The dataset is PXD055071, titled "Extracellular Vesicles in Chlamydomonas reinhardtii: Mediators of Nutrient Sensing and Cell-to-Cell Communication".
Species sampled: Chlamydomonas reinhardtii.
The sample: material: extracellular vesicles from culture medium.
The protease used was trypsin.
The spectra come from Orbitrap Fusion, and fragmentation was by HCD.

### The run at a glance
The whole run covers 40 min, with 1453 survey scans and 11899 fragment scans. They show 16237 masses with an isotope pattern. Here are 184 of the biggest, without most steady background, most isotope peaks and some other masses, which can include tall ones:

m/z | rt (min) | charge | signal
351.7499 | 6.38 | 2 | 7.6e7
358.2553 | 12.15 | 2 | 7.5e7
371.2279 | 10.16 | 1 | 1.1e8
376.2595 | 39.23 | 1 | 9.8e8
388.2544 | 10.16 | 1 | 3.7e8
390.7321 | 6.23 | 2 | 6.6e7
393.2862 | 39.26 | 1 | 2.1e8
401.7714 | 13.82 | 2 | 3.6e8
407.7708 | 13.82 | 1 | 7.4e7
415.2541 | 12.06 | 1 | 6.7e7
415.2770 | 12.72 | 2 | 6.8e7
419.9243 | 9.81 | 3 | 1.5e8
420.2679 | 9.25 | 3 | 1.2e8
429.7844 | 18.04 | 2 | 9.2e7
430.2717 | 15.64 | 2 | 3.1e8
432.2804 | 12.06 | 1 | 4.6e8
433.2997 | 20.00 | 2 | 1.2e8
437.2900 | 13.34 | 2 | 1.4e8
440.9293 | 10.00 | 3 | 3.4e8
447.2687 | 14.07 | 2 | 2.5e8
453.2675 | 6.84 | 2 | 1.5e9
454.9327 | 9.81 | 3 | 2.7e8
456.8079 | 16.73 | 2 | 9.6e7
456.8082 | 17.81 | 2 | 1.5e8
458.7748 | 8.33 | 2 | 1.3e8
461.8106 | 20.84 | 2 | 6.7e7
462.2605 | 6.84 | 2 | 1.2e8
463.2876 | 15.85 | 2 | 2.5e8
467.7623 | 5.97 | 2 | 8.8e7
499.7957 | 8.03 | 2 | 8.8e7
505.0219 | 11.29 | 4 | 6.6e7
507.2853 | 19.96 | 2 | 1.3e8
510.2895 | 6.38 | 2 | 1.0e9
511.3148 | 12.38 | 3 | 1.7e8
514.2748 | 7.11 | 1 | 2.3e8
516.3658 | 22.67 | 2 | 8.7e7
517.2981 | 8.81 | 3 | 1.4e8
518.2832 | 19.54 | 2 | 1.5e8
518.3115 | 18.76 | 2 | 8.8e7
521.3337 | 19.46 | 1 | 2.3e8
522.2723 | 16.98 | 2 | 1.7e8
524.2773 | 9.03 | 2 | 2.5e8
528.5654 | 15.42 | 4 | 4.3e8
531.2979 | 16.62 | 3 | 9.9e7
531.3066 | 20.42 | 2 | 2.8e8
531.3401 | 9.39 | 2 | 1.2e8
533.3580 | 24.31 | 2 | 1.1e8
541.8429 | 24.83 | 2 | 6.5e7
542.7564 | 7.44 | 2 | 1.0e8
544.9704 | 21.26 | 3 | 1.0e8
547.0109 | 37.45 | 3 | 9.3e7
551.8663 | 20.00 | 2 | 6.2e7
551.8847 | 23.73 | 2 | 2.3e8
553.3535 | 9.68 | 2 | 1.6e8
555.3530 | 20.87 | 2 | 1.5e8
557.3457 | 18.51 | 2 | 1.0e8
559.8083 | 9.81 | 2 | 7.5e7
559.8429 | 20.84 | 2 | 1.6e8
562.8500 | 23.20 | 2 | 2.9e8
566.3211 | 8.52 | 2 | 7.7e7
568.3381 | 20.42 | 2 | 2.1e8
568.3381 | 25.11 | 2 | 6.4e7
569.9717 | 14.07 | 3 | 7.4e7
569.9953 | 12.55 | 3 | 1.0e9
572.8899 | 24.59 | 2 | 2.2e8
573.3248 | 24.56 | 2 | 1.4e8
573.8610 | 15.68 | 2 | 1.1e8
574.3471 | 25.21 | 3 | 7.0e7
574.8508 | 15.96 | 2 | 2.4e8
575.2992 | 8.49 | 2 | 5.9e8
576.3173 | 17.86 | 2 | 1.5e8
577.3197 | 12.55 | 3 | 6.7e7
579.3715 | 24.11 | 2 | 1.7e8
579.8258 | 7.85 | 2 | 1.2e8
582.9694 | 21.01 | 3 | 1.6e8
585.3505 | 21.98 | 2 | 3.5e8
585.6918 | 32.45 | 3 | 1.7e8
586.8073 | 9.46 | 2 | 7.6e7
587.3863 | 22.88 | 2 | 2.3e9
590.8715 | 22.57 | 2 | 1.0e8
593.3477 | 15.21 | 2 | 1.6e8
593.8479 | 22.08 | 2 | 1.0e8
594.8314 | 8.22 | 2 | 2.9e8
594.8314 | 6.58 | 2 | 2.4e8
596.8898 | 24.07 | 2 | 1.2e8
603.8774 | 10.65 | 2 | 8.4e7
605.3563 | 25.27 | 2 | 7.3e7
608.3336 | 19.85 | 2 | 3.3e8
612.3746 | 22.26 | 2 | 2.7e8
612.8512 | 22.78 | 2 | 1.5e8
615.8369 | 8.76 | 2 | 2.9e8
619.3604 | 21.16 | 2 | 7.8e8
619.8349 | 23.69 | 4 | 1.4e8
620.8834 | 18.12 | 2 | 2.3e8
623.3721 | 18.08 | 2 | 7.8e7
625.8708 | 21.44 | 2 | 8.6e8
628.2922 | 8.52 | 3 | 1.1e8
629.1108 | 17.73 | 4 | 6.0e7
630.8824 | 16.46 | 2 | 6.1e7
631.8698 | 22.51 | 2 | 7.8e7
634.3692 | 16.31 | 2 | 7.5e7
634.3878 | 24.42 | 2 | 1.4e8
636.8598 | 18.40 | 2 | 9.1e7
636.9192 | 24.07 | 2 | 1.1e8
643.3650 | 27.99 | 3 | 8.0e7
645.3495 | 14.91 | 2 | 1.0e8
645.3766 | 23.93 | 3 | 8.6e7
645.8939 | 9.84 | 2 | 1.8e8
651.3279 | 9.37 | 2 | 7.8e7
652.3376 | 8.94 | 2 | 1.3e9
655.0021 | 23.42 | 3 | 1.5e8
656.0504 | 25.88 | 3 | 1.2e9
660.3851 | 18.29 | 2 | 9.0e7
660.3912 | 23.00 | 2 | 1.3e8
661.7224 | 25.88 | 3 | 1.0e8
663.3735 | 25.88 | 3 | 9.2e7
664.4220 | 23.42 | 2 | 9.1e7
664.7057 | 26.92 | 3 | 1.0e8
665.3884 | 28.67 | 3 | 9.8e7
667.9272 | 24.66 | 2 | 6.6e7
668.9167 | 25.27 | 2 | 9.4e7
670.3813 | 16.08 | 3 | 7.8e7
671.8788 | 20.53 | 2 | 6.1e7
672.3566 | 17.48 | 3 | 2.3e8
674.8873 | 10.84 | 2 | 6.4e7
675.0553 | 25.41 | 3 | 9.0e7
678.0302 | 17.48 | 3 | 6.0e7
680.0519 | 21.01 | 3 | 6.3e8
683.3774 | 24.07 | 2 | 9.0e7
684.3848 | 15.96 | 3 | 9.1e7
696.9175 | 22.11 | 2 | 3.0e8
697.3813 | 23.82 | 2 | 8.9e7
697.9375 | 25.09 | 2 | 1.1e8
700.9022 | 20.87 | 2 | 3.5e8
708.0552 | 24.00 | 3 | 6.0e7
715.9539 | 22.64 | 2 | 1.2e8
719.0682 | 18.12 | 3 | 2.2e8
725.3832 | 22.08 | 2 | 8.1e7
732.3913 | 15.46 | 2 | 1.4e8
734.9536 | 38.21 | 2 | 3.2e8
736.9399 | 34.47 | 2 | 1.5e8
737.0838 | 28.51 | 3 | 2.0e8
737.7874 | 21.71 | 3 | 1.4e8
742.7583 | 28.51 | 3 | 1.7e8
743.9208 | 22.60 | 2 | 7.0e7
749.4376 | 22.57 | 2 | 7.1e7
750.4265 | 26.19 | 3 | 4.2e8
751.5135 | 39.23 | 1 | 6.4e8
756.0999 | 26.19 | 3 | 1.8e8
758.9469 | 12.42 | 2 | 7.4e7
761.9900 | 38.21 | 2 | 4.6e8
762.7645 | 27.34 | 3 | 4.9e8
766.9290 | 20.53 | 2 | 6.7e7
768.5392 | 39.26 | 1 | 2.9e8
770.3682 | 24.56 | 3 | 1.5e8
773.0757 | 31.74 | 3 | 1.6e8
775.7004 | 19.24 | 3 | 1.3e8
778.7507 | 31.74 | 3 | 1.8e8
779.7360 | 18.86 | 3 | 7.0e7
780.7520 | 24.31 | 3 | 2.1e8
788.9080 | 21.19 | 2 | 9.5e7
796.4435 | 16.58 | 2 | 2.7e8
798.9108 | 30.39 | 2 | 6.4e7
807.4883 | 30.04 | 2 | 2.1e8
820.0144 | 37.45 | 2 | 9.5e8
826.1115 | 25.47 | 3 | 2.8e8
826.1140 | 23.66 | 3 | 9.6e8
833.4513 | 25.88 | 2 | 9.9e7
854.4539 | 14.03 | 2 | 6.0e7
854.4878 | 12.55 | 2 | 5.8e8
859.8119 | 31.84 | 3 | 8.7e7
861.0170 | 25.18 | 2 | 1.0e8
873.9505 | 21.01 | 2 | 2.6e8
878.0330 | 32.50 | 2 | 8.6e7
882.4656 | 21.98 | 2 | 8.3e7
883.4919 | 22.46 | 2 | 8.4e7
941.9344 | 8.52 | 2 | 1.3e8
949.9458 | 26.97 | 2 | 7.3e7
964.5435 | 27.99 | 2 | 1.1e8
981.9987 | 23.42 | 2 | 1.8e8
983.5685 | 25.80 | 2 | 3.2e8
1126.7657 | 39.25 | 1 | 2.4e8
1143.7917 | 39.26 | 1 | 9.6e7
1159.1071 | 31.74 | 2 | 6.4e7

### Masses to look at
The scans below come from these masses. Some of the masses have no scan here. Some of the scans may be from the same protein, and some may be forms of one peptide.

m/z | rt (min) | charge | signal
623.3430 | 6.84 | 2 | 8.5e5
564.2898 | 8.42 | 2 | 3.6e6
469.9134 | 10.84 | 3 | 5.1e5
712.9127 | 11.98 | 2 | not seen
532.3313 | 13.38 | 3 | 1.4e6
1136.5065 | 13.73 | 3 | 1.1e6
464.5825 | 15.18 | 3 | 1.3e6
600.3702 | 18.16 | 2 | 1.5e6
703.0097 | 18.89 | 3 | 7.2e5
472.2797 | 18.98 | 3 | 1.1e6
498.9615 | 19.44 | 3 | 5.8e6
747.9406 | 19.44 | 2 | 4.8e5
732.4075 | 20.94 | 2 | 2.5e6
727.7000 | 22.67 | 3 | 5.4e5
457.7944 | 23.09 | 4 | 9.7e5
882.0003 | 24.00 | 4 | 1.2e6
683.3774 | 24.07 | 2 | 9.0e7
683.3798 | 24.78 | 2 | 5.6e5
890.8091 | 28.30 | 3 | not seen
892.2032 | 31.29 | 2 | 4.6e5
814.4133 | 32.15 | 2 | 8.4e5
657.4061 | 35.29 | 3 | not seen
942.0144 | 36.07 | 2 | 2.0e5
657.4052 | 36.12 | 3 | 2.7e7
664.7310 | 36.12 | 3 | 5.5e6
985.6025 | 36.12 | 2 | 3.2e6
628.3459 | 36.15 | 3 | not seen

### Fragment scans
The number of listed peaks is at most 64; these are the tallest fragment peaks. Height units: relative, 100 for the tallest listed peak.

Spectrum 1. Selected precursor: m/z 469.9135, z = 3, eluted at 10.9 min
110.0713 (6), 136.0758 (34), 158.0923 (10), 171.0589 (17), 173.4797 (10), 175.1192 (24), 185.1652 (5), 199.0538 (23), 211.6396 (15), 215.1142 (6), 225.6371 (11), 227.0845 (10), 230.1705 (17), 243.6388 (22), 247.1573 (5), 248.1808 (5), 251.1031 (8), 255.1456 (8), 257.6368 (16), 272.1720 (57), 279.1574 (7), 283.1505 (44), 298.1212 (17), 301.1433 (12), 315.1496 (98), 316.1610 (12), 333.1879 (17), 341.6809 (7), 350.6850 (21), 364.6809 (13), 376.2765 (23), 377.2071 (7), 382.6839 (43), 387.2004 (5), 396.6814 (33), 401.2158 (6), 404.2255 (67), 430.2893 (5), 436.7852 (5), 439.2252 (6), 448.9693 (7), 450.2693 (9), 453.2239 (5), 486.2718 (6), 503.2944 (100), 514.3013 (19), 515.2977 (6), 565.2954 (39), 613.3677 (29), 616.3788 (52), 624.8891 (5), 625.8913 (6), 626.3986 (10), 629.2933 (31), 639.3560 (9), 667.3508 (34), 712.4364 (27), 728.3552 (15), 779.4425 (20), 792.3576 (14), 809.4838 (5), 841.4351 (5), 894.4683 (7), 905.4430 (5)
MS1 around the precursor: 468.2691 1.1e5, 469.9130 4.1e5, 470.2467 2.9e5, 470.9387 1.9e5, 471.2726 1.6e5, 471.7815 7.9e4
Fragment annotation:
  175.1192 y1
  333.1879 y3
  404.2255 y4
  503.2944 y5
  616.3788 y6
  779.4425 y7
  894.4683 y8
  377.2071 b1
  257.6368 b2^2
  629.2933 b3
  315.1496 b3^2
  792.3576 b4
  396.6814 b4^2
  905.4430 b5
  453.2239 b5^2
  158.0923 y1-NH3
  215.1142 y2-NH3
  316.1610 y3-NH3
  387.2004 y4-NH3
  243.6388 y5-NH3^2
  439.2252 y8-NH3^2
  450.2693 b2-CH4SO
  565.2954 b3-CH4SO
  728.3552 b4-CH4SO
  486.2718 a2
  110.0713 imm(H)
  136.0758 imm(Y)
  230.1705 cleaved tag
Leading candidate: [+229.1629]-M[+15.9949]HDYLVATGR
Confidence: high

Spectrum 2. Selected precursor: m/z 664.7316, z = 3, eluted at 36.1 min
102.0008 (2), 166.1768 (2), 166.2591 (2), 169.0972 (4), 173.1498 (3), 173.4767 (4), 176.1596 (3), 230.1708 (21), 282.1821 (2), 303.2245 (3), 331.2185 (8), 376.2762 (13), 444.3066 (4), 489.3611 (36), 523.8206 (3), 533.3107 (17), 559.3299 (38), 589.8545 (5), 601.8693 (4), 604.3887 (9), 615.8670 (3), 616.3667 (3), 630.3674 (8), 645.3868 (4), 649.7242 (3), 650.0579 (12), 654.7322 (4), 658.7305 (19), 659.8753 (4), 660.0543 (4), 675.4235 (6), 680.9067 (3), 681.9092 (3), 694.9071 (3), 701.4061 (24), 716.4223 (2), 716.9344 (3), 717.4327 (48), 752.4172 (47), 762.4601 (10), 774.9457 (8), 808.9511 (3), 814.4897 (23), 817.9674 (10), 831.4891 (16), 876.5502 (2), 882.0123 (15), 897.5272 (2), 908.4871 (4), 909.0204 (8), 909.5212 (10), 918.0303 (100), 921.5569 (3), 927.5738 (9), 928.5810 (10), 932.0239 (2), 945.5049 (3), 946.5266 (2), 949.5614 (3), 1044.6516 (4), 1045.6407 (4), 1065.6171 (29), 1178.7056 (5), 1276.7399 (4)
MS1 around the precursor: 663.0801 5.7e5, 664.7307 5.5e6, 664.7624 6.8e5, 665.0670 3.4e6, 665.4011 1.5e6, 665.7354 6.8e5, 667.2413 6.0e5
Fragment annotation: -
Leading candidate: unknown

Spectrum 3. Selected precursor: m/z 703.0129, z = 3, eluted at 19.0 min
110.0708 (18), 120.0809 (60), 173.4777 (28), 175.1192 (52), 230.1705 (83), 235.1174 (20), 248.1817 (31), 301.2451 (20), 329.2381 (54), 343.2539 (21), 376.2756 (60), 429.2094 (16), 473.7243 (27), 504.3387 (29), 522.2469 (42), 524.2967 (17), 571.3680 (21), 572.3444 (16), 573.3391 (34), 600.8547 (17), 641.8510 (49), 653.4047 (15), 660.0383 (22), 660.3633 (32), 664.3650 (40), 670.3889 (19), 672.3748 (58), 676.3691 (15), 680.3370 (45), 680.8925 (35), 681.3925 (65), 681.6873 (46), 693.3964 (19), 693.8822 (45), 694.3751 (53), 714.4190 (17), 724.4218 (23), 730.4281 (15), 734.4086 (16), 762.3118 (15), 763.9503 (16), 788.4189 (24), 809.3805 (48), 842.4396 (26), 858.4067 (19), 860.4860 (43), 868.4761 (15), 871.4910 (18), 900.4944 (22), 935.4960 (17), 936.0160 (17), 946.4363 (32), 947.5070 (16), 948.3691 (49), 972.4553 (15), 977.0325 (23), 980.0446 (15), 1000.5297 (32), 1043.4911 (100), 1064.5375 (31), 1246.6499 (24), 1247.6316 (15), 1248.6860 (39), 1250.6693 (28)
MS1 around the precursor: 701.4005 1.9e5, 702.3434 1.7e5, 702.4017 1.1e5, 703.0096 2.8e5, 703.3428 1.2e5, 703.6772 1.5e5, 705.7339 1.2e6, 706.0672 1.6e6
Fragment annotation:
  175.1192 y1
  680.3370 y5
  809.3805 y6
  946.4363 y7
  473.7243 y7^2
  1043.4911 y8
  522.2469 y8^2
  329.2381 b1
  660.3633 b4
  788.4189 b5
  935.4960 b6
  1064.5375 b7
  724.4218 b5-CH4SO
  871.4910 b6-CH4SO
  1000.5297 b7-CH4SO
  301.2451 a1
  110.0708 imm(H)
  120.0809 imm(F)
  230.1705 cleaved tag
Leading candidate: [+229.1629]-VPM[+15.9949]SQFEPHEYLNDR
Confidence: high

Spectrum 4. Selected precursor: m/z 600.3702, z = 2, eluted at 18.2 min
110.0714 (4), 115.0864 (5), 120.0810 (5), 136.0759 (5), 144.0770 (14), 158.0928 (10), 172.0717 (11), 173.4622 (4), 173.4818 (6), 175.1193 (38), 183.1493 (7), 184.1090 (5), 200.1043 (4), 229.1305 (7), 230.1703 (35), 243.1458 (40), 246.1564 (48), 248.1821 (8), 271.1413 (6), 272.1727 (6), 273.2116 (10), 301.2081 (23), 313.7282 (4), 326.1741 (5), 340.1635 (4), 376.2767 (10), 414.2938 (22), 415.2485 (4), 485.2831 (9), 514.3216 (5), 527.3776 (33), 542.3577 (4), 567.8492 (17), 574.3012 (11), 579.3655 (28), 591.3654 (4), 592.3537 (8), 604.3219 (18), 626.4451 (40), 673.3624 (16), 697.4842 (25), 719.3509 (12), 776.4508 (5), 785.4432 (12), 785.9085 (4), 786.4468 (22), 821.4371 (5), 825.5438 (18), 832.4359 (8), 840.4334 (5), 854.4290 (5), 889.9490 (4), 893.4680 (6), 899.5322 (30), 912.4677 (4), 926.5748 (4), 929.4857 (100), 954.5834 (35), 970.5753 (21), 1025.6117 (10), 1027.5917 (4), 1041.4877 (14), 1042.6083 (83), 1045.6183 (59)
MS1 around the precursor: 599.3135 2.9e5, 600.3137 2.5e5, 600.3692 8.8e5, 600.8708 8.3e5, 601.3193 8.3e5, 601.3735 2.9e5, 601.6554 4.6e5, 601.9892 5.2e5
Fragment annotation:
  175.1193 y1
  246.1564 y2
  574.3012 y5
  673.3624 y6
  786.4468 y7
  899.5322 y8
  301.2081 b1
  414.2938 b2
  527.3776 b3
  626.4451 b4
  697.4842 b5
  825.5438 b6
  954.5834 b7
  1025.6117 b8
  158.0928 y1-NH3
  229.1305 y2-NH3
  273.2116 a1
  591.3654 parent-H2O^2
  230.1703 cleaved tag
Leading candidate: [+229.1629]-ALLVAQEAR
Confidence: high

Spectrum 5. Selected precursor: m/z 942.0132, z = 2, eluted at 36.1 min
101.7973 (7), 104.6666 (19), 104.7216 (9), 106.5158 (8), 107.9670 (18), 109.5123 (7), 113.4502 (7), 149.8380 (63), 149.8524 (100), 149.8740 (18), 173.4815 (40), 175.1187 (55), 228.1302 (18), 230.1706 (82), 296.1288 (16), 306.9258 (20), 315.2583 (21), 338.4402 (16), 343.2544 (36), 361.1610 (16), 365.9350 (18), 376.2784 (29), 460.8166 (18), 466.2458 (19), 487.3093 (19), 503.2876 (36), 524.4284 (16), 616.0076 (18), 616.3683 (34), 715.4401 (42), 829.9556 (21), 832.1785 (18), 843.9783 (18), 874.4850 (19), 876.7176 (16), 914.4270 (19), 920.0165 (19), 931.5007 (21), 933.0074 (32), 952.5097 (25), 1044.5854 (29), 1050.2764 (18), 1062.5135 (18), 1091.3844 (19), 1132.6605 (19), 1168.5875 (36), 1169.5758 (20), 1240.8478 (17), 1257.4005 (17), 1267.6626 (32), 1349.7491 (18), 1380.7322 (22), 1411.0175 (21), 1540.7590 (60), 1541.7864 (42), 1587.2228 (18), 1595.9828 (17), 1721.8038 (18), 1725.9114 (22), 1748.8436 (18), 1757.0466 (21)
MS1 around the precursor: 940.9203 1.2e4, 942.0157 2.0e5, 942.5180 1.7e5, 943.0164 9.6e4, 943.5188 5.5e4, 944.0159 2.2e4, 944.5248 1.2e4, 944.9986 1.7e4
Fragment annotation:
  175.1187 y1
  952.5097 y8
  1168.5875 y10
  1267.6626 y11
  1380.7322 y12
  1540.7590 y13
  343.2544 b1
  503.2876 b2
  616.3683 b3
  715.4401 b4
  931.5007 b6
  1044.5854 b7
  315.2583 a1
  933.0074 parent-H2O^2
  230.1706 cleaved tag
Leading candidate: [+229.1629]-IC[+57.0215]LVSELSYVVTDR
Confidence: fairly high

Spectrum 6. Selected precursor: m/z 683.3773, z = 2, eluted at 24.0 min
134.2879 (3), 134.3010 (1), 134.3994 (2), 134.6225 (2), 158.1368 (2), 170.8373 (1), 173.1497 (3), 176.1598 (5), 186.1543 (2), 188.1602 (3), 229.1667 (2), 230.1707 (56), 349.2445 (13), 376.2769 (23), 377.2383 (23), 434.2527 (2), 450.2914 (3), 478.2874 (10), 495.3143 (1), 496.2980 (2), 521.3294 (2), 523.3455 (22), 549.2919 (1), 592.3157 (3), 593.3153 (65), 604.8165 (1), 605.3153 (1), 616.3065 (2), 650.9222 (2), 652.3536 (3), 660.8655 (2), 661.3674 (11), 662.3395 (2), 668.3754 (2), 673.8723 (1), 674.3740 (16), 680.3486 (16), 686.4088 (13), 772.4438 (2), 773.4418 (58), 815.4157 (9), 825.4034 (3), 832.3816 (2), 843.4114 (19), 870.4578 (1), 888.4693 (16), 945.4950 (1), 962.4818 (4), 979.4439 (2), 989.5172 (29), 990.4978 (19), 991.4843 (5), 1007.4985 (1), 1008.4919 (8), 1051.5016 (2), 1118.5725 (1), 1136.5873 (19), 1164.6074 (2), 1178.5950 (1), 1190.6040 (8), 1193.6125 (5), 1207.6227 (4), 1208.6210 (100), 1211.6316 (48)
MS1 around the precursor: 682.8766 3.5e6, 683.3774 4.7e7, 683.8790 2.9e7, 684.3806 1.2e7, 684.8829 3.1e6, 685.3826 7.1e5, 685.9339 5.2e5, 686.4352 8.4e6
Fragment annotation:
  376.2769 y1
  523.3455 y2
  686.4088 y3
  773.4418 y4
  888.4693 y5
  989.5172 y6
  377.2383 b1
  478.2874 b2
  593.3153 b3
  680.3486 b4
  843.4114 b5
  870.4578 y5-H2O
  662.3395 b4-H2O
  825.4034 b5-H2O
  349.2445 a1
  450.2914 a2
  652.3536 a4
  815.4157 a5
  674.3740 parent-H2O^2
  230.1707 cleaved tag
Leading candidate: [+229.1629]-FTDSYFK[+229.1629]
Confidence: high

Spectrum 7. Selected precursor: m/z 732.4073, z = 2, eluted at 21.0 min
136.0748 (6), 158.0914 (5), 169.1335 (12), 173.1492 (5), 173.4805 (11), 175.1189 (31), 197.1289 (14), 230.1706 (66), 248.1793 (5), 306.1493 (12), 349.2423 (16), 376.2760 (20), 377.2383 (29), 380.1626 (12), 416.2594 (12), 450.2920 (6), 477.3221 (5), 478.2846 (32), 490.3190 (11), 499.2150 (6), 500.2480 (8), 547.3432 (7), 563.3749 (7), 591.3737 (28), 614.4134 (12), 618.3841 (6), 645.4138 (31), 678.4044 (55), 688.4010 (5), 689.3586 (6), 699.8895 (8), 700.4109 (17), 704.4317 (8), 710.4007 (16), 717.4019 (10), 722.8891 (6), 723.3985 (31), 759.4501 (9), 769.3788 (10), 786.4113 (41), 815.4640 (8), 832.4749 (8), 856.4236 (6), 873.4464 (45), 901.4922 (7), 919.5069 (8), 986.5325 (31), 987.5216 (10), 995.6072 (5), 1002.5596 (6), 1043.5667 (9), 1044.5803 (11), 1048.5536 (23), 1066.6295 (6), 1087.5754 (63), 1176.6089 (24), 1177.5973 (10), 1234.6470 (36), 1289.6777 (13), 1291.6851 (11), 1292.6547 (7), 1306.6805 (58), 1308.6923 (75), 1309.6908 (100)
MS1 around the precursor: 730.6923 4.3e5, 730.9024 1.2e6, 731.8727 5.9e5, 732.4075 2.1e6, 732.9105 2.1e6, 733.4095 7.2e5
Fragment annotation:
  175.1189 y1
  416.2594 y3
  689.3586 y6
  786.4113 y7
  873.4464 y8
  986.5325 y9
  1087.5754 y10
  377.2383 b1
  478.2846 b2
  591.3737 b3
  678.4044 b4
  832.4749 b6
  919.5069 b7
  1048.5536 b8
  1176.6089 b9
  1289.6777 b10
  158.0914 y1-NH3
  769.3788 y7-NH3
  856.4236 y8-NH3
  901.4922 b7-H2O
  349.2423 a1
  450.2920 a2
  563.3749 a3
  723.3985 parent-H2O^2
  499.2150 internal PGSEQ
  230.1706 cleaved tag
Leading candidate: [+229.1629]-FTISPGSEQIR
Confidence: high

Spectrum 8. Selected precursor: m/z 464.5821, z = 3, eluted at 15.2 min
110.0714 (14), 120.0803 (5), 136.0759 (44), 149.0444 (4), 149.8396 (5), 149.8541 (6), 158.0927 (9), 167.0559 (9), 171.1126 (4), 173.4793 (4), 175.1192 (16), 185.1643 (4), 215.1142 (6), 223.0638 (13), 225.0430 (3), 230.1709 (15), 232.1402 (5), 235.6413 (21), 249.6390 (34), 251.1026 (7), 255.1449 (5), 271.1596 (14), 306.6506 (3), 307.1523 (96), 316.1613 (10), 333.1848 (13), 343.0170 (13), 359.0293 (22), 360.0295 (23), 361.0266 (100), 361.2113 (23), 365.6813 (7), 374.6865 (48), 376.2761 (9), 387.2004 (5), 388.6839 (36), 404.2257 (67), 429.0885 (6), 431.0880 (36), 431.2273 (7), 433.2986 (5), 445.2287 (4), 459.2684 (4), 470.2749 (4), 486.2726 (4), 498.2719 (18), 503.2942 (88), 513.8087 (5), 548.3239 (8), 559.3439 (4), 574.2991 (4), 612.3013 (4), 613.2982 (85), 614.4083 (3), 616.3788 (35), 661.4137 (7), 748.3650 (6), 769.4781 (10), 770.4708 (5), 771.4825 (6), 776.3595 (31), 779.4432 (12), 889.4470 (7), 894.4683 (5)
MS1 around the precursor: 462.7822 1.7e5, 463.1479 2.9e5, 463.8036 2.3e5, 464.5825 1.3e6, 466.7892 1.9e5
Compared with scan 1, the neutral mass is about 15.99 Da lighter. Shared peaks include scan 1's y1, y3, y4, y5, y6, y7 and y8. Shifted by that mass, divided by the ion's charge: that scan's b1 to 361.2113, b2^2 to 249.6390, b3 to 613.2982, b3^2 to 307.1523, b4 to 776.3595.
Fragment annotation:
  175.1192 y1
  232.1402 y2
  333.1848 y3
  404.2257 y4
  503.2942 y5
  616.3788 y6
  779.4432 y7
  894.4683 y8
  361.2113 b1
  498.2719 b2
  249.6390 b2^2
  613.2982 b3
  307.1523 b3^2
  776.3595 b4
  388.6839 b4^2
  889.4470 b5
  445.2287 b5^2
  158.0927 y1-NH3
  215.1142 y2-NH3
  316.1613 y3-NH3
  387.2004 y4-NH3
  486.2726 y5-NH3
  470.2749 a2
  748.3650 a4
  171.1126 internal VA
  110.0714 imm(H)
  136.0759 imm(Y)
  230.1709 cleaved tag
Leading candidate: [+229.1629]-MHDYLVATGR
Confidence: high

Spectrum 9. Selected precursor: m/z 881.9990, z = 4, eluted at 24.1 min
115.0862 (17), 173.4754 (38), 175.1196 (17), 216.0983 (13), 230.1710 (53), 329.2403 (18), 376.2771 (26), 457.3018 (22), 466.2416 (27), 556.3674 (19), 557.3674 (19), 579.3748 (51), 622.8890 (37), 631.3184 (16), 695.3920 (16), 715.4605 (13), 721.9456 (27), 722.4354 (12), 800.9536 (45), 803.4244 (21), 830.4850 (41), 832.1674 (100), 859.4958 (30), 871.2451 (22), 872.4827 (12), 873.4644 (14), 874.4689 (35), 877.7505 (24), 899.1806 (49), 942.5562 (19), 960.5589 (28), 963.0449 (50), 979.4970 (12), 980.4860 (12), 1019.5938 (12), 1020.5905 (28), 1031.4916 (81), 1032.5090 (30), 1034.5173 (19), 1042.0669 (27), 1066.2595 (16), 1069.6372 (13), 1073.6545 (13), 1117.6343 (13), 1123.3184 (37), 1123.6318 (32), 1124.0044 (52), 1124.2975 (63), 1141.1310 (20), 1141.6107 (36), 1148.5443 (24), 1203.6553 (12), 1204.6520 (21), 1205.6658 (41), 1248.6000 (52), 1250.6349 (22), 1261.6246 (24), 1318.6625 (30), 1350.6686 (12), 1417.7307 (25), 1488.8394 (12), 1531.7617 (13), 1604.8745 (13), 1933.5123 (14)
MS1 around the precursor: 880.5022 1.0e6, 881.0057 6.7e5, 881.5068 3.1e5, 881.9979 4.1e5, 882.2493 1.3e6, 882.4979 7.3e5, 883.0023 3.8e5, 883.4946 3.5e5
Fragment annotation:
  175.1196 y1
  466.2416 y3
  1031.4916 y9
  800.9536 y12^2
  1042.0669 y17^2
  1141.1310 y19^2
  899.1806 y21^3
  1066.2595 y26^3
  329.2403 b1
  715.4605 b5
  830.4850 b6
  622.8890 b8^2
  721.9456 b10^2
  963.0449 b15^2
  1019.5938 b16^2
  832.1674 b18^3
  1020.5905 b24^3
  1117.6343 b26^3
  877.7505 parent-NH3^4
  556.3674 internal K[+229.1629]PT
  230.1710 cleaved tag
Leading candidate: [+229.1629]-VTATIN[+0.9840]GK[+229.1629]PTPQAADIVK[+229.1629]PPNAADYQR
Confidence: fairly high

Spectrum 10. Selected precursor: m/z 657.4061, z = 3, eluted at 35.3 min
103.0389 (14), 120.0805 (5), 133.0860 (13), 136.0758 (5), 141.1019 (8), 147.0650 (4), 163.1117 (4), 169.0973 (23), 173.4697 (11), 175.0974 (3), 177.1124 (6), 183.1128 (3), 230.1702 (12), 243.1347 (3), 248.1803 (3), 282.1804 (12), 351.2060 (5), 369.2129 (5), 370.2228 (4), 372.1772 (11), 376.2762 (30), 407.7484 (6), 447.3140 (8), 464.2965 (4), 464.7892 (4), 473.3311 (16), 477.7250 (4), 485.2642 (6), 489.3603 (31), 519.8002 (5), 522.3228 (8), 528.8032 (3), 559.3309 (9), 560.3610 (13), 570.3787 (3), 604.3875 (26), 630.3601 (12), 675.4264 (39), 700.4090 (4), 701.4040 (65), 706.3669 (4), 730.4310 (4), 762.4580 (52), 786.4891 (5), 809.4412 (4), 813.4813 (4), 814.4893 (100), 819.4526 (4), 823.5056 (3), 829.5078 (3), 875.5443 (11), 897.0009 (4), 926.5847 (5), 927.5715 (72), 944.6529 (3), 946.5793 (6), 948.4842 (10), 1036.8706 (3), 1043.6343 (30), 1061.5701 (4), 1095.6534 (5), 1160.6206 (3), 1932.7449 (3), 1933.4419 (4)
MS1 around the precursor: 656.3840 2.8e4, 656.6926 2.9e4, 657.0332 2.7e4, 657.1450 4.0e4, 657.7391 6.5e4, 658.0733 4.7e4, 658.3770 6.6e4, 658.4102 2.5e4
Fragment annotation:
  376.2762 y1
  489.3603 y2
  604.3875 y3
  675.4264 y4
  762.4580 y5
  875.5443 y6
  946.5793 y7
  1043.6343 y8
  522.3228 y8^2
  559.3309 b3
  701.4040 b5
  814.4893 b6
  927.5715 b7
  1095.6534 b9
  464.7892 y7-H2O^2
  786.4891 a6
  141.1019 internal PA-CO
  169.0973 internal PA
  282.1804 internal LPA
  369.2129 internal PALS
  230.1702 cleaved tag
Leading candidate: [+229.1629]-TLDAALLPALSADLK[+229.1629]
Confidence: high

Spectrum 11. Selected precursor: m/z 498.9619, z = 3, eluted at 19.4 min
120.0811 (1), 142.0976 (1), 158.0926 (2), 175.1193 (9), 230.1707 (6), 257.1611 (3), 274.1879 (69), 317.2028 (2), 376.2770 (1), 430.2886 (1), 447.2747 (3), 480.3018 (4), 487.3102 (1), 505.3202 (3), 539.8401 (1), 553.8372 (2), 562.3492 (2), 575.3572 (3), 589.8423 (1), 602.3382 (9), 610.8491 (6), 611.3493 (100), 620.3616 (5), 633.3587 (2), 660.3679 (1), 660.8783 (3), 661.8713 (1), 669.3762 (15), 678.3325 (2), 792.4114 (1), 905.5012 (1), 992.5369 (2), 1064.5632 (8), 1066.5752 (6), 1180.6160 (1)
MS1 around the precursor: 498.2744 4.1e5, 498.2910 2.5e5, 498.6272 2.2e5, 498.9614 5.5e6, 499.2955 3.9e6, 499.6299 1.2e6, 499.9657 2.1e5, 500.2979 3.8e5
Fragment annotation:
  175.1193 y1
  274.1879 y2
  447.2747 y5^2
  589.8423 y8^2
  317.2028 b1
  430.2886 b2
  487.3102 b3
  602.3382 b4
  480.3018 b5^2
  553.8372 b6^2
  611.3493 b7^2
  660.8783 b8^2
  158.0926 y1-NH3
  257.1611 y2-NH3
  620.3616 internal DK[+229.1629]F
  120.0811 imm(F)
  230.1707 cleaved tag
Leading candidate: [+229.1629]-SLGDK[+229.1629]FDVR
Confidence: high

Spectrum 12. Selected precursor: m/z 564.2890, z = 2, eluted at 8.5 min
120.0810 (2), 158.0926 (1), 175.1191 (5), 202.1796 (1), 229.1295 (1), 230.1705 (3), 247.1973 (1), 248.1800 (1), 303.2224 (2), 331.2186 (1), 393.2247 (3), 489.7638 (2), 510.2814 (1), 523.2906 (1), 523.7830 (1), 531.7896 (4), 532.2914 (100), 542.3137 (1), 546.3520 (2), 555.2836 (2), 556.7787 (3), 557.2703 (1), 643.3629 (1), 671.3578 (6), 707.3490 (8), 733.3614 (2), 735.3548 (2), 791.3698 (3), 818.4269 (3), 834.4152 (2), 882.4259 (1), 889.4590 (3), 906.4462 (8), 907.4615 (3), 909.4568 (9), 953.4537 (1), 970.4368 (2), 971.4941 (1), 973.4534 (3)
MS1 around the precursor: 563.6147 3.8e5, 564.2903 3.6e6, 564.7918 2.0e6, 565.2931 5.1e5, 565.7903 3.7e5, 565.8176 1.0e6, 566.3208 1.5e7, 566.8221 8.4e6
Fragment annotation:
  175.1191 y1
  393.2247 y3
  331.2186 b1
  735.3548 b4
  882.4259 b5
  953.4537 b6
  158.0926 y1-NH3
  229.1295 y2-NH3
  733.3614 y6-CH4SO
  542.3137 b3-CH4SO
  671.3578 b4-CH4SO
  818.4269 b5-CH4SO
  889.4590 b6-CH4SO
  303.2224 a1
  532.2914 parent-CH4SO^2
  555.2836 parent-H2O^2
  120.0810 imm(F)
  230.1705 cleaved tag
Leading candidate: [+229.1629]-TM[+15.9949]QEFAR
Confidence: fairly high

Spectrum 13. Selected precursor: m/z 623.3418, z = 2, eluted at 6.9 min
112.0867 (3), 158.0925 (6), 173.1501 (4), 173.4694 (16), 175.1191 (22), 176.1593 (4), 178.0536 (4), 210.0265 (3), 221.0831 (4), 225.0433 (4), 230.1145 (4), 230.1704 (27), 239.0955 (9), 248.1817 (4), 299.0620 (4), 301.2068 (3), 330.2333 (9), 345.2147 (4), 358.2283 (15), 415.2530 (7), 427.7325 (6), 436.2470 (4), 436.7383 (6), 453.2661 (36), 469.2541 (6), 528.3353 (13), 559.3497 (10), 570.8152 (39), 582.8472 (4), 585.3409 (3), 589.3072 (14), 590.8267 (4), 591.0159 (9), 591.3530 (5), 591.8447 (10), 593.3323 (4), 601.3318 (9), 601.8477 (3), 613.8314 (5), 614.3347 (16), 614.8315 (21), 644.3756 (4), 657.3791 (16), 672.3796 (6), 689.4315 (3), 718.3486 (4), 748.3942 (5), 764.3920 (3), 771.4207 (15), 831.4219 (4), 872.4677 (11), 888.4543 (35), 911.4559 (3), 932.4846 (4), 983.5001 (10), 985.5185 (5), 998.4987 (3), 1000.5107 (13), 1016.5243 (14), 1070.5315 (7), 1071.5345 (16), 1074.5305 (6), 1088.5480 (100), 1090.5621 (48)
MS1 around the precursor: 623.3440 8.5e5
Fragment annotation:
  175.1191 y1
  589.3072 y5
  718.3486 y6
  888.4543 y8
  358.2283 b1
  415.2530 b2
  528.3353 b3
  657.3791 b4
  771.4207 b5
  872.4677 b6
  158.0925 y1-NH3
  983.5001 b7-NH3
  330.2333 a1
  614.3347 parent-H2O^2
  614.8315 parent-NH3^2
  112.0867 imm(R-NH3)
  230.1704 cleaved tag
Leading candidate: [+229.1629]-QGLENTQAR
Confidence: high

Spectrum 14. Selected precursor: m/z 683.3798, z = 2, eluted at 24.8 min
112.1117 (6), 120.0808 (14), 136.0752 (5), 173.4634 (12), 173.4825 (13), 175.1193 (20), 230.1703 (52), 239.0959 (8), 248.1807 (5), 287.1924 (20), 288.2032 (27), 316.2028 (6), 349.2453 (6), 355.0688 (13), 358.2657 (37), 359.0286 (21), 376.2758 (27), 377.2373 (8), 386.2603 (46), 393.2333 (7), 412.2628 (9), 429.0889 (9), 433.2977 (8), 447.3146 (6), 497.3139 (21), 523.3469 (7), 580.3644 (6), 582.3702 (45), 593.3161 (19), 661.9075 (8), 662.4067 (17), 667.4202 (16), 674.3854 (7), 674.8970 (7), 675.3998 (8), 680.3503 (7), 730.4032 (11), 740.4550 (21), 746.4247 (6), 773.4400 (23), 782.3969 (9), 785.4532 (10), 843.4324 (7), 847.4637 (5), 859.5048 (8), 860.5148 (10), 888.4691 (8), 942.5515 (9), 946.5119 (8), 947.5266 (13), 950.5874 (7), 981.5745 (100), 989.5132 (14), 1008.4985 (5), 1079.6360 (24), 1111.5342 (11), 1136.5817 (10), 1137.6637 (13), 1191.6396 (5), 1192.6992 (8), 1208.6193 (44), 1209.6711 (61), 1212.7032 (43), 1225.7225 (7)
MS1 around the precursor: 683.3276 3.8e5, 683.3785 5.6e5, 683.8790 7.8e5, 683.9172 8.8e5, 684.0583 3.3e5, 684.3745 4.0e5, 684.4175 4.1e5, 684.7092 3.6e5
The same precursor as scan 6. Shared peaks include that scan's b1, b3, b4, y1, y2, y4, y5 and y6.
Fragment annotation:
  376.2758 y1
  523.3469 y2
  773.4400 y4
  888.4691 y5
  989.5132 y6
  377.2373 b1
  593.3161 b3
  680.3503 b4
  358.2657 y1-H2O
  349.2453 a1
  120.0808 imm(F)
  136.0752 imm(Y)
  230.1703 cleaved tag
Leading candidate: [+229.1629]-FTDSYFK[+229.1629]
Confidence: fairly high

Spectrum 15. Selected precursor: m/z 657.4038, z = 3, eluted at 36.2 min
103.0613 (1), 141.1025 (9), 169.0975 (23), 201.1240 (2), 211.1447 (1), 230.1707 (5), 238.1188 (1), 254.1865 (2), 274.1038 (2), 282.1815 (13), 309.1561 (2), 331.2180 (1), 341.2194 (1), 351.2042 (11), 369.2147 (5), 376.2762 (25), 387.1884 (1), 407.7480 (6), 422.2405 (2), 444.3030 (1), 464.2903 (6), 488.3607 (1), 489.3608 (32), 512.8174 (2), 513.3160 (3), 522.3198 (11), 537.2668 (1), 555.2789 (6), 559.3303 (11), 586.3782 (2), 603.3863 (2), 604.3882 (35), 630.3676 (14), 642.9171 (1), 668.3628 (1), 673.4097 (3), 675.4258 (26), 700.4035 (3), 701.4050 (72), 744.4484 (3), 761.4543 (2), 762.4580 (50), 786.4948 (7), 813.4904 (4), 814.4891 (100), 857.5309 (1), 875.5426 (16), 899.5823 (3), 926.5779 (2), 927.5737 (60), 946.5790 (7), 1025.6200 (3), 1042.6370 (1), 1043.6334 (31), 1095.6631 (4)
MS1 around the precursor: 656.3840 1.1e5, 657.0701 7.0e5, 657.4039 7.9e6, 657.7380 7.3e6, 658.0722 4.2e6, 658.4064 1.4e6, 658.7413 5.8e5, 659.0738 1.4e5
Same precursor as scan 10. Shared peaks include that scan's y2, y3, y4, y5, y6, y7, y8 and y8^2.
Fragment annotation:
  376.2762 y1
  489.3608 y2
  604.3882 y3
  675.4258 y4
  762.4580 y5
  875.5426 y6
  946.5790 y7
  1043.6334 y8
  522.3198 y8^2
  331.2180 b1
  444.3030 b2
  559.3303 b3
  630.3676 b4
  701.4050 b5
  814.4891 b6
  927.5737 b7
  1095.6631 b9
  586.3782 y3-H2O
  744.4484 y5-H2O
  857.5309 y6-H2O
  1025.6200 y8-H2O
  513.3160 y8-H2O^2
  673.4097 a5
  786.4948 a6
  899.5823 a7
  141.1025 internal PA-CO
  169.0975 internal PA
  201.1240 internal LS
  211.1447 internal LP
  274.1038 internal SAD
  282.1815 internal LPA
  369.2147 internal PALS
  387.1884 internal LSAD
  555.2789 internal PALSAD
  230.1707 cleaved tag
Leading candidate: [+229.1629]-TLDAALLPALSADLK[+229.1629]
Confidence: high

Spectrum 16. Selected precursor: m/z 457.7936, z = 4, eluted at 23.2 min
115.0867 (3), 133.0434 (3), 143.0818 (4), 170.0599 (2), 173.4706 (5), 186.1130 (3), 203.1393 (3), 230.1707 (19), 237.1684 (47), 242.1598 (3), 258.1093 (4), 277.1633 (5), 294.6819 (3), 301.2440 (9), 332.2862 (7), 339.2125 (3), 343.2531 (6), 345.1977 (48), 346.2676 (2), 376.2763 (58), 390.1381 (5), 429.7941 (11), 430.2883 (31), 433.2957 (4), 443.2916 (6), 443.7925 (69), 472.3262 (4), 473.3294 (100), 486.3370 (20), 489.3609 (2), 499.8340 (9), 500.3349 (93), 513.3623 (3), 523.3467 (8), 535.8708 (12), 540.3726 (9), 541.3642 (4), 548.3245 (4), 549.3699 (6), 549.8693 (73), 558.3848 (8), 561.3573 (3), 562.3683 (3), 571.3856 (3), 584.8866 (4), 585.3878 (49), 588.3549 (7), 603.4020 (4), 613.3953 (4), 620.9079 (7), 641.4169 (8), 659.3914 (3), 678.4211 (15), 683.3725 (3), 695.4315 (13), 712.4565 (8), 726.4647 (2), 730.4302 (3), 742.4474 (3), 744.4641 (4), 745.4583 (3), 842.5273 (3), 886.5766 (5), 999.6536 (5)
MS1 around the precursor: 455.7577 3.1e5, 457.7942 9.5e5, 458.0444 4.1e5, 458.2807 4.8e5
Fragment annotation:
  376.2763 y1
  473.3294 y2
  237.1684 y2^2
  588.3549 y3
  294.6819 y3^2
  659.3914 y4
  730.4302 y5
  886.5766 b4
  443.7925 b4^2
  999.6536 b5
  500.3349 b5^2
  549.8693 b6^2
  585.3878 b7^2
  620.9079 b8^2
  678.4211 b9^2
  115.0867 internal AA-CO
  143.0818 internal AA
  258.1093 internal AAD
  230.1707 cleaved tag
Leading candidate: [+229.1629]-K[+229.1629]LGELVAADPK[+229.1629]
Confidence: high

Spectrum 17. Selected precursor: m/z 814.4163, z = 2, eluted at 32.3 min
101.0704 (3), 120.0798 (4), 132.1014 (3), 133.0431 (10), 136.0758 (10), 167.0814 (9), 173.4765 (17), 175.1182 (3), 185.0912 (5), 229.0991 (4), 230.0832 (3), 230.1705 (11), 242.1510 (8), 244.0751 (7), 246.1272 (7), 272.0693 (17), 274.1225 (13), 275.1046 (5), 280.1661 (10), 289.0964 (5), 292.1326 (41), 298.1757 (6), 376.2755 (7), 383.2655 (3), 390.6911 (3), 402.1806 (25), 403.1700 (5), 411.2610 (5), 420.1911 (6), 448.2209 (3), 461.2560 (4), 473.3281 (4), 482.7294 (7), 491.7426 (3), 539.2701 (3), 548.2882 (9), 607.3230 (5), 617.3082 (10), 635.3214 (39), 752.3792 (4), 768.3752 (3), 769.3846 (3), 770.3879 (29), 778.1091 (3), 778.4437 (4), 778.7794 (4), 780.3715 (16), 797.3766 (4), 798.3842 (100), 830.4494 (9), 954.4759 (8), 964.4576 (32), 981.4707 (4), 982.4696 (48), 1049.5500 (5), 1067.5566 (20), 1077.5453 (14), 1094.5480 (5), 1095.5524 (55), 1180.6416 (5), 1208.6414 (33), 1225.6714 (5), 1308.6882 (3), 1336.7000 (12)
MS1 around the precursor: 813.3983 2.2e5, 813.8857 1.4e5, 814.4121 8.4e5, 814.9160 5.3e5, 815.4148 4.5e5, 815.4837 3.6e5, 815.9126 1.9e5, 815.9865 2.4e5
Fragment annotation:
  132.1014 y1
  292.1326 y2
  420.1911 y3
  830.4494 y7
  461.2560 b3
  548.2882 b4
  635.3214 b5
  798.3842 b6
  982.4696 b8
  1095.5524 b9
  1208.6414 b10
  1336.7000 b11
  274.1225 y2-H2O
  402.1806 y3-H2O
  617.3082 b5-H2O
  780.3715 b6-H2O
  964.4576 b8-H2O
  1077.5453 b9-H2O
  607.3230 a5
  770.3879 a6
  954.4759 a8
  1067.5566 a9
  1180.6416 a10
  167.0814 internal PS-H2O
  185.0912 internal PS
  242.1510 internal LQ
  280.1661 internal PSL-H2O
  289.0964 internal QC[+57.0215]
  298.1757 internal PSL
  411.2610 internal PSLL
  101.0704 imm(Q)
  133.0431 imm(C(cam))
  136.0758 imm(Y)
  230.1705 cleaved tag
Leading candidate: [+229.1629]-SSGSSYPSLLQC[+57.0215]L
Confidence: high

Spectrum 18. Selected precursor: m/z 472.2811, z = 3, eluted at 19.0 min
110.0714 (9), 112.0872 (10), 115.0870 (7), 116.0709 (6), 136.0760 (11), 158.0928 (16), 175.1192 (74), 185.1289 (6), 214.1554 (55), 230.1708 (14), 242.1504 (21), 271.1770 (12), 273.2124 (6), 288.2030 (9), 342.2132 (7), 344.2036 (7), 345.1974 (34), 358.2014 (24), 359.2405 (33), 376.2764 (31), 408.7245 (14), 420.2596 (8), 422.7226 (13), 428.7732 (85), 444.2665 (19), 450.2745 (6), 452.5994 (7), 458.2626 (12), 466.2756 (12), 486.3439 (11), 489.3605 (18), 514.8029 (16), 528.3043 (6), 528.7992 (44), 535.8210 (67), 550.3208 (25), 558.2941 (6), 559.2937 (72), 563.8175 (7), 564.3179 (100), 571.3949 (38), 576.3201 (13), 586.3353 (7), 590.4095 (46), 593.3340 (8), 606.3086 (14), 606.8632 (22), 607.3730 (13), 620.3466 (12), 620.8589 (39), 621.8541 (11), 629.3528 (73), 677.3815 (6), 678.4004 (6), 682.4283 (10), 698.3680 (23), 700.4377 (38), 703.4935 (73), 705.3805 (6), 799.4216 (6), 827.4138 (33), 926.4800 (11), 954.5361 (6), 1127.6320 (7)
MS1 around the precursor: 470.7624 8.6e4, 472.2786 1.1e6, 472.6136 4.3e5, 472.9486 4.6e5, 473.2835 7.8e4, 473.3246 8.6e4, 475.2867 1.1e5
Fragment annotation:
  175.1192 y1
  288.2030 y2
  359.2405 y3
  571.3949 y5
  700.4377 y6
  428.7732 y7^2
  535.8210 y9^2
  345.1974 b1
  444.2665 b2
  559.2937 b3
  358.2014 b4^2
  422.7226 b5^2
  528.7992 b7^2
  1127.6320 b8
  564.3179 b8^2
  620.8589 b9^2
  158.0928 y1-NH3
  271.1770 y2-NH3
  342.2132 y3-NH3
  682.4283 y6-H2O
  420.2596 y7-NH3^2
  954.5361 y8-NH3
  698.3680 b4-NH3
  827.4138 b5-NH3
  926.4800 b6-NH3
  466.2756 parent-H2O^3
  185.1289 internal LA
  112.0872 imm(R-NH3)
  230.1708 cleaved tag
Leading candidate: [+229.1629]-DVDREVLALR
Confidence: high

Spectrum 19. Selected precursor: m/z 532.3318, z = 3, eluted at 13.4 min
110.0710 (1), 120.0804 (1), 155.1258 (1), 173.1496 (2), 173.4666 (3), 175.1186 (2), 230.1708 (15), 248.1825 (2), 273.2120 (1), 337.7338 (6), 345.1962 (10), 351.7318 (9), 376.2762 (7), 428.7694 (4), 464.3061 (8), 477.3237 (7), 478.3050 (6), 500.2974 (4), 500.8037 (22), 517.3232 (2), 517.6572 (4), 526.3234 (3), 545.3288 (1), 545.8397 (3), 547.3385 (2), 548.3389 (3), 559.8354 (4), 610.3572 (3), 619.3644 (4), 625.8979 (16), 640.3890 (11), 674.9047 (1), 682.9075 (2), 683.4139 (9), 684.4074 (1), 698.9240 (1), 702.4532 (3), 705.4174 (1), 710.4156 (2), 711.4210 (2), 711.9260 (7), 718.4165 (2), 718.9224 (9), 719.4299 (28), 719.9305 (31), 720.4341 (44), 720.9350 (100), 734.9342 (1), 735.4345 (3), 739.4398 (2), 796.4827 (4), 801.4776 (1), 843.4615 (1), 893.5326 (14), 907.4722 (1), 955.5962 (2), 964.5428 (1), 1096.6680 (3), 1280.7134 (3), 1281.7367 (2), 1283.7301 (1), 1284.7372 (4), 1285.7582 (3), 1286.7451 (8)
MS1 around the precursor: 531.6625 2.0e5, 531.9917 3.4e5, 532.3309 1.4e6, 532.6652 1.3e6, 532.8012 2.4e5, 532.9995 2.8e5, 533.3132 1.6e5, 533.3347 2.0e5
Fragment annotation:
  376.2762 y1
  477.3237 y2
  640.3890 y3
  796.4827 y5
  893.5326 y6
  625.8979 y7^2
  345.1962 b1
  702.4532 b2
  351.7318 b2^2
  428.7694 b4^2
  955.5962 b5
  478.3050 b5^2
  559.8354 b6^2
  610.3572 b7^2
  526.3234 parent-H2O^3
  230.1708 cleaved tag
Leading candidate: [+229.1629]-N[+0.9840]K[+229.1629]PGVYTK[+229.1629]
Confidence: high

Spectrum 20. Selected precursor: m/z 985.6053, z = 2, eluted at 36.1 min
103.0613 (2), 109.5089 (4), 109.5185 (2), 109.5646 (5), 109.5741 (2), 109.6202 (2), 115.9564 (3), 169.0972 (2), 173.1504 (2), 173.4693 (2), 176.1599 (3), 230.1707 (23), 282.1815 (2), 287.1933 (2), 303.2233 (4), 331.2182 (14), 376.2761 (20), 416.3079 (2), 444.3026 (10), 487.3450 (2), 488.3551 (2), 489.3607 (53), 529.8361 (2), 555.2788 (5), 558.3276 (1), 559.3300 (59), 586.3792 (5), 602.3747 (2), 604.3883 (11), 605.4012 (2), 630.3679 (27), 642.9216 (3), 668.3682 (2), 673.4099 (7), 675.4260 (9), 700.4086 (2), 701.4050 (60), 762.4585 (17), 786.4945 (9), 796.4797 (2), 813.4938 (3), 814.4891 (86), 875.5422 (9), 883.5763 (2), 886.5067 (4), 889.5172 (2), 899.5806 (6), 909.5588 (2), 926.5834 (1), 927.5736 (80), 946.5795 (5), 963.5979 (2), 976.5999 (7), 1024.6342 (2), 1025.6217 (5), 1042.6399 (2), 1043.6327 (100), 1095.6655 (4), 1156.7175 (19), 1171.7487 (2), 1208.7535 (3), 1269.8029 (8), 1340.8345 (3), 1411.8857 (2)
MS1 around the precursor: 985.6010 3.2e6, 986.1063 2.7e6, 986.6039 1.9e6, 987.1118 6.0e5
The same neutral mass as scan 10, in a different charge state. Recurring here: that scan's y1, y2, y3, y4, y5, y6, y7 and y8.
Fragment annotation:
  376.2761 y1
  489.3607 y2
  604.3883 y3
  675.4260 y4
  762.4585 y5
  875.5422 y6
  946.5795 y7
  1043.6327 y8
  1156.7175 y9
  1269.8029 y10
  1340.8345 y11
  1411.8857 y12
  331.2182 b1
  444.3026 b2
  559.3300 b3
  630.3679 b4
  701.4050 b5
  814.4891 b6
  927.5736 b7
  1024.6342 b8
  1095.6655 b9
  1208.7535 b10
  586.3792 y3-H2O
  1025.6217 y8-H2O
  796.4797 b6-H2O
  909.5588 b7-H2O
  303.2233 a1
  416.3079 a2
  602.3747 a4
  673.4099 a5
  786.4945 a6
  899.5806 a7
  976.5999 parent-H2O^2
  169.0972 internal PA
  282.1815 internal LPA
  555.2788 internal PALSAD
  230.1707 cleaved tag
Leading candidate: [+229.1629]-TLDAALLPALSADLK[+229.1629]
Confidence: high

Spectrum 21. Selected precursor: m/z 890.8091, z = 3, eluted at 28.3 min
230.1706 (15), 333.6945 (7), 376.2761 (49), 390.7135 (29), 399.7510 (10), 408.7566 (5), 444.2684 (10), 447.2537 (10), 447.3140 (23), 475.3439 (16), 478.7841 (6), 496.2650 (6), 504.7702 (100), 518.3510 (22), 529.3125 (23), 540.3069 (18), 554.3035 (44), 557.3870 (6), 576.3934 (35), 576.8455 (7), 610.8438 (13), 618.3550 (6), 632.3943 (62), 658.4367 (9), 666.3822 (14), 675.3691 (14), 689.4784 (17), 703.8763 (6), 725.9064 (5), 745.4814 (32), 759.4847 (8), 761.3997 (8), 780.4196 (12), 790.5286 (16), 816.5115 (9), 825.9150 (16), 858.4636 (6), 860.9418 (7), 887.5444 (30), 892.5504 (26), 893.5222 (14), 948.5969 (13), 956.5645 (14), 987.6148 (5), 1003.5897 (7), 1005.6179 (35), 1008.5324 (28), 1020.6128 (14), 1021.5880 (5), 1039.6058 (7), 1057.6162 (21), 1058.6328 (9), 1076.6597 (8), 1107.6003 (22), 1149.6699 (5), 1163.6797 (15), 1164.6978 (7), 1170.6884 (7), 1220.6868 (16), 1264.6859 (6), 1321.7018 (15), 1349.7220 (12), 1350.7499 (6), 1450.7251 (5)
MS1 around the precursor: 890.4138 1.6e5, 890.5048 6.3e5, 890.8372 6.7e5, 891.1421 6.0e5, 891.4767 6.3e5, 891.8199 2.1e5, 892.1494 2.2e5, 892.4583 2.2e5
Fragment annotation:
  376.2761 y1
  447.3140 y2
  518.3510 y3
  632.3943 y4
  745.4814 y5
  892.5504 y6
  1020.6128 y7
  1264.6859 y9
  1321.7018 y10
  1450.7251 y11
  529.3125 b3
  666.3822 b4
  333.6945 b4^2
  780.4196 b5
  390.7135 b5^2
  447.2537 b6^2
  1008.5324 b7
  504.7702 b7^2
  1107.6003 b8
  554.3035 b8^2
  1220.6868 b9
  610.8438 b9^2
  1349.7220 b10
  675.3691 b10^2
  703.8763 b11^2
  761.3997 b12^2
  825.9150 b13^2
  1003.5897 y7-NH3
  496.2650 b7-NH3^2
  230.1706 cleaved tag
Leading candidate: [+229.1629]-LGEHNIDVLEGN[+0.9840]EQFINAAK[+229.1629]
Confidence: high

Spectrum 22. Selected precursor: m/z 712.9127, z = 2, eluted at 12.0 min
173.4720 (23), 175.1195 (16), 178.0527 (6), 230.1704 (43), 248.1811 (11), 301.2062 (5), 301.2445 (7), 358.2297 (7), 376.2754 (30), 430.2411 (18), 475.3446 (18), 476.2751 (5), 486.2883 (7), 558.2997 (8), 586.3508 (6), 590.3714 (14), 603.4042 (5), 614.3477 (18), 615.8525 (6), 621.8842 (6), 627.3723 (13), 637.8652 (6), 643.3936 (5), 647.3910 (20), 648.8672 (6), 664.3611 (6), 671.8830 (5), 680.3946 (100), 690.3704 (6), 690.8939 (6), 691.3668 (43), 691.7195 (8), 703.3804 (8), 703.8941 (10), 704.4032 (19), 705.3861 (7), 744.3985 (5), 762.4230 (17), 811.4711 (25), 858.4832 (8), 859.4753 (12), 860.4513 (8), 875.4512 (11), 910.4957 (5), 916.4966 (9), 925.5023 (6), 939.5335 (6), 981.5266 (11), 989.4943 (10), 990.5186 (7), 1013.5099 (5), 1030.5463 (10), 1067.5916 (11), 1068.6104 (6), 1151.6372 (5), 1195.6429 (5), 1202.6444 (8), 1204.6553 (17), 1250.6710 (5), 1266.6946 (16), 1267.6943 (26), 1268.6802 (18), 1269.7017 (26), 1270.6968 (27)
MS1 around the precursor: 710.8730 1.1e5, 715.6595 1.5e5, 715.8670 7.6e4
Fragment annotation:
  175.1195 y1
  811.4711 y8
  939.5335 y9
  1067.5916 y10
  358.2297 b1
  486.2883 b2
  614.3477 b3
  910.4957 b6
  981.5266 b7
  1151.6372 b9
  586.3508 a3
  704.4032 parent-NH3^2
  230.1704 cleaved tag
Leading candidate: [+229.1629]-QQQPQAALGVR
Confidence: high

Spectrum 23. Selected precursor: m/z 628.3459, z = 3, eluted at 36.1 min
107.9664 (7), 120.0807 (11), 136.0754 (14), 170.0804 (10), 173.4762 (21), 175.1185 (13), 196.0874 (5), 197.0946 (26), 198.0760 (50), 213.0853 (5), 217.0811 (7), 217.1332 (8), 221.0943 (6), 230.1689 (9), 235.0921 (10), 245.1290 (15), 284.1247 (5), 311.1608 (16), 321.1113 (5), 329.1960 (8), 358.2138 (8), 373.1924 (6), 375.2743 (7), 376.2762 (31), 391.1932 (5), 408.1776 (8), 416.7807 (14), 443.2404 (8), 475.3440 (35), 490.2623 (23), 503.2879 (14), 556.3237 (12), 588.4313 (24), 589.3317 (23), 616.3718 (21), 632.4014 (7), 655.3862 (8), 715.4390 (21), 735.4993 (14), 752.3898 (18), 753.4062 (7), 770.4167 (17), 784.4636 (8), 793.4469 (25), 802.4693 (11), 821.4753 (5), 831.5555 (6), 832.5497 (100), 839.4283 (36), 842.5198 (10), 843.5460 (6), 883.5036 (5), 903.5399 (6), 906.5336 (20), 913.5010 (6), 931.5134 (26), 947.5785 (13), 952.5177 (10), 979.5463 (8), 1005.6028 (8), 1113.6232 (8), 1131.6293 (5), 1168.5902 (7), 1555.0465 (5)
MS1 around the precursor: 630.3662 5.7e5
Same neutral mass as scan 5, at another charge and at about the same time. The peaks in common include that scan's b2, b3, b4, b6, y1, y8 and y10.
Fragment annotation:
  175.1185 y1
  391.1932 y3
  490.2623 y4
  589.3317 y5
  752.3898 y6
  839.4283 y7
  952.5177 y8
  1168.5902 y10
  503.2879 b2
  616.3718 b3
  715.4390 b4
  802.4693 b5
  931.5134 b6
  1131.6293 b8
  784.4636 b5-H2O
  913.5010 b6-H2O
  1113.6232 b8-H2O
  373.1924 internal C[+57.0215]LV
  136.0754 imm(Y)
  230.1689 cleaved tag
Leading candidate: [+229.1629]-IC[+57.0215]LVSELSYVVTDR
Confidence: high

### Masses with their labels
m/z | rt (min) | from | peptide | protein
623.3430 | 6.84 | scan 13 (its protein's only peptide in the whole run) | [+229.1629]-QGLENTQAR | ARID domain-containing protein (A0A2K3D2T6) (rests on one peptide)
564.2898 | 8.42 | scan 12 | [+229.1629]-TM[+15.9949]QEFAR | Subunit of the ESCRT-III complex (A0A2K3CRC8)
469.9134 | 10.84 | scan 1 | [+229.1629]-M[+15.9949]HDYLVATGR | Aconitate hydratase, mitochondrial (A0A2K3E7I5)
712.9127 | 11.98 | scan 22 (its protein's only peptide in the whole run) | [+229.1629]-QQQPQAALGVR | EF-hand domain-containing protein (A0A2K3D1D4) (rests on one peptide)
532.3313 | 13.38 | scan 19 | [+229.1629]-N[+0.9840]K[+229.1629]PGVYTK[+229.1629] | Trypsin (P00761) of Sus scrofa, a contaminant
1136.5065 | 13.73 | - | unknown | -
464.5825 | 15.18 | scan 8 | [+229.1629]-MHDYLVATGR | Aconitate hydratase, mitochondrial (A0A2K3E7I5)
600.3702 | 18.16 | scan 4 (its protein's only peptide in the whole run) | [+229.1629]-ALLVAQEAR | Disease resistance R13L4/SHOC-2-like LRR domain-containing protein (A0A2K3DUZ3) (rests on one peptide)
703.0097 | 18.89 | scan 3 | [+229.1629]-VPM[+15.9949]SQFEPHEYLNDR | Aconitate hydratase, mitochondrial (A0A2K3E7I5)
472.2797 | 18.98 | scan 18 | [+229.1629]-DVDREVLALR | Subunit of the ESCRT-III complex (A0A2K3CRC8)
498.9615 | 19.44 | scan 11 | [+229.1629]-SLGDK[+229.1629]FDVR | protein disulfide-isomerase (A8HQT1)
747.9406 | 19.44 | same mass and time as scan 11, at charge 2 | [+229.1629]-SLGDK[+229.1629]FDVR | protein disulfide-isomerase (A8HQT1)
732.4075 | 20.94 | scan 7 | [+229.1629]-FTISPGSEQIR | Aconitate hydratase, mitochondrial (A0A2K3E7I5)
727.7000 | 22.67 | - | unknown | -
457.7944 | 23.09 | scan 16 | [+229.1629]-K[+229.1629]LGELVAADPK[+229.1629] | protein disulfide-isomerase (A8HQT1)
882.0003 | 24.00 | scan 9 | [+229.1629]-VTATIN[+0.9840]GK[+229.1629]PTPQAADIVK[+229.1629]PPNAADYQR | Pherophorin domain-containing protein (A0A2K3DT09)
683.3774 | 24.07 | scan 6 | [+229.1629]-FTDSYFK[+229.1629] | Uncharacterized protein (A8HP90)
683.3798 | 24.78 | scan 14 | [+229.1629]-FTDSYFK[+229.1629] | Uncharacterized protein (A8HP90)
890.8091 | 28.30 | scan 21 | [+229.1629]-LGEHNIDVLEGN[+0.9840]EQFINAAK[+229.1629] | Trypsin (P00761) of Sus scrofa, a contaminant
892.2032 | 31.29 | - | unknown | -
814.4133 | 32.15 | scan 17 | [+229.1629]-SSGSSYPSLLQC[+57.0215]L | Trypsin (P00761) of Sus scrofa, a contaminant
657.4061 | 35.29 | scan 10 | [+229.1629]-TLDAALLPALSADLK[+229.1629] | Uncharacterized protein (A8HP90)
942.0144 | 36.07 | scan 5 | [+229.1629]-IC[+57.0215]LVSELSYVVTDR | Pherophorin domain-containing protein (A0A2K3DT09)
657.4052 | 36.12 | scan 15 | [+229.1629]-TLDAALLPALSADLK[+229.1629] | Uncharacterized protein (A8HP90)
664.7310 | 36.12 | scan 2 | unknown | -
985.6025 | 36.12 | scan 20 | [+229.1629]-TLDAALLPALSADLK[+229.1629] | Uncharacterized protein (A8HP90)
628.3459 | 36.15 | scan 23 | [+229.1629]-IC[+57.0215]LVSELSYVVTDR | Pherophorin domain-containing protein (A0A2K3DT09)

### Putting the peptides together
- Scans 1, 3, 7 and 8: 3 peptides of Aconitate hydratase, mitochondrial (CHLRE_01g042750v5, A0A2K3E7I5). These scans cover residues 61-75, 344-353 and 455-465 of its 828 residues.
- Scans 5, 9 and 23: 2 peptides of Pherophorin domain-containing protein (CHLRE_05g238687v5, A0A2K3DT09). These scans cover residues 107-133 and 564-577 of its 768 residues.
- Scans 6, 10, 14, 15 and 20: 2 peptides of Uncharacterized protein (CHLRE_01g011000v5, A8HP90). These scans cover residues 148-154 and 189-203 of its 223 residues.
- Scans 11 and 16: 2 peptides of protein disulfide-isomerase (CHLRE_01g033550v5, A8HQT1). These scans cover residues 73-83 and 100-108 of its 254 residues.
- Scans 12 and 18: 2 peptides of Subunit of the ESCRT-III complex (CHLRE_17g735400v5, A0A2K3CRC8). These scans cover residues 24-33 and 121-127 of its 212 residues.
- Scans 17, 19 and 21: 3 peptides of Trypsin (P00761, Sus scrofa), a common contaminant. These scans cover residues 58-77, 134-146 and 209-216 of its 231 residues.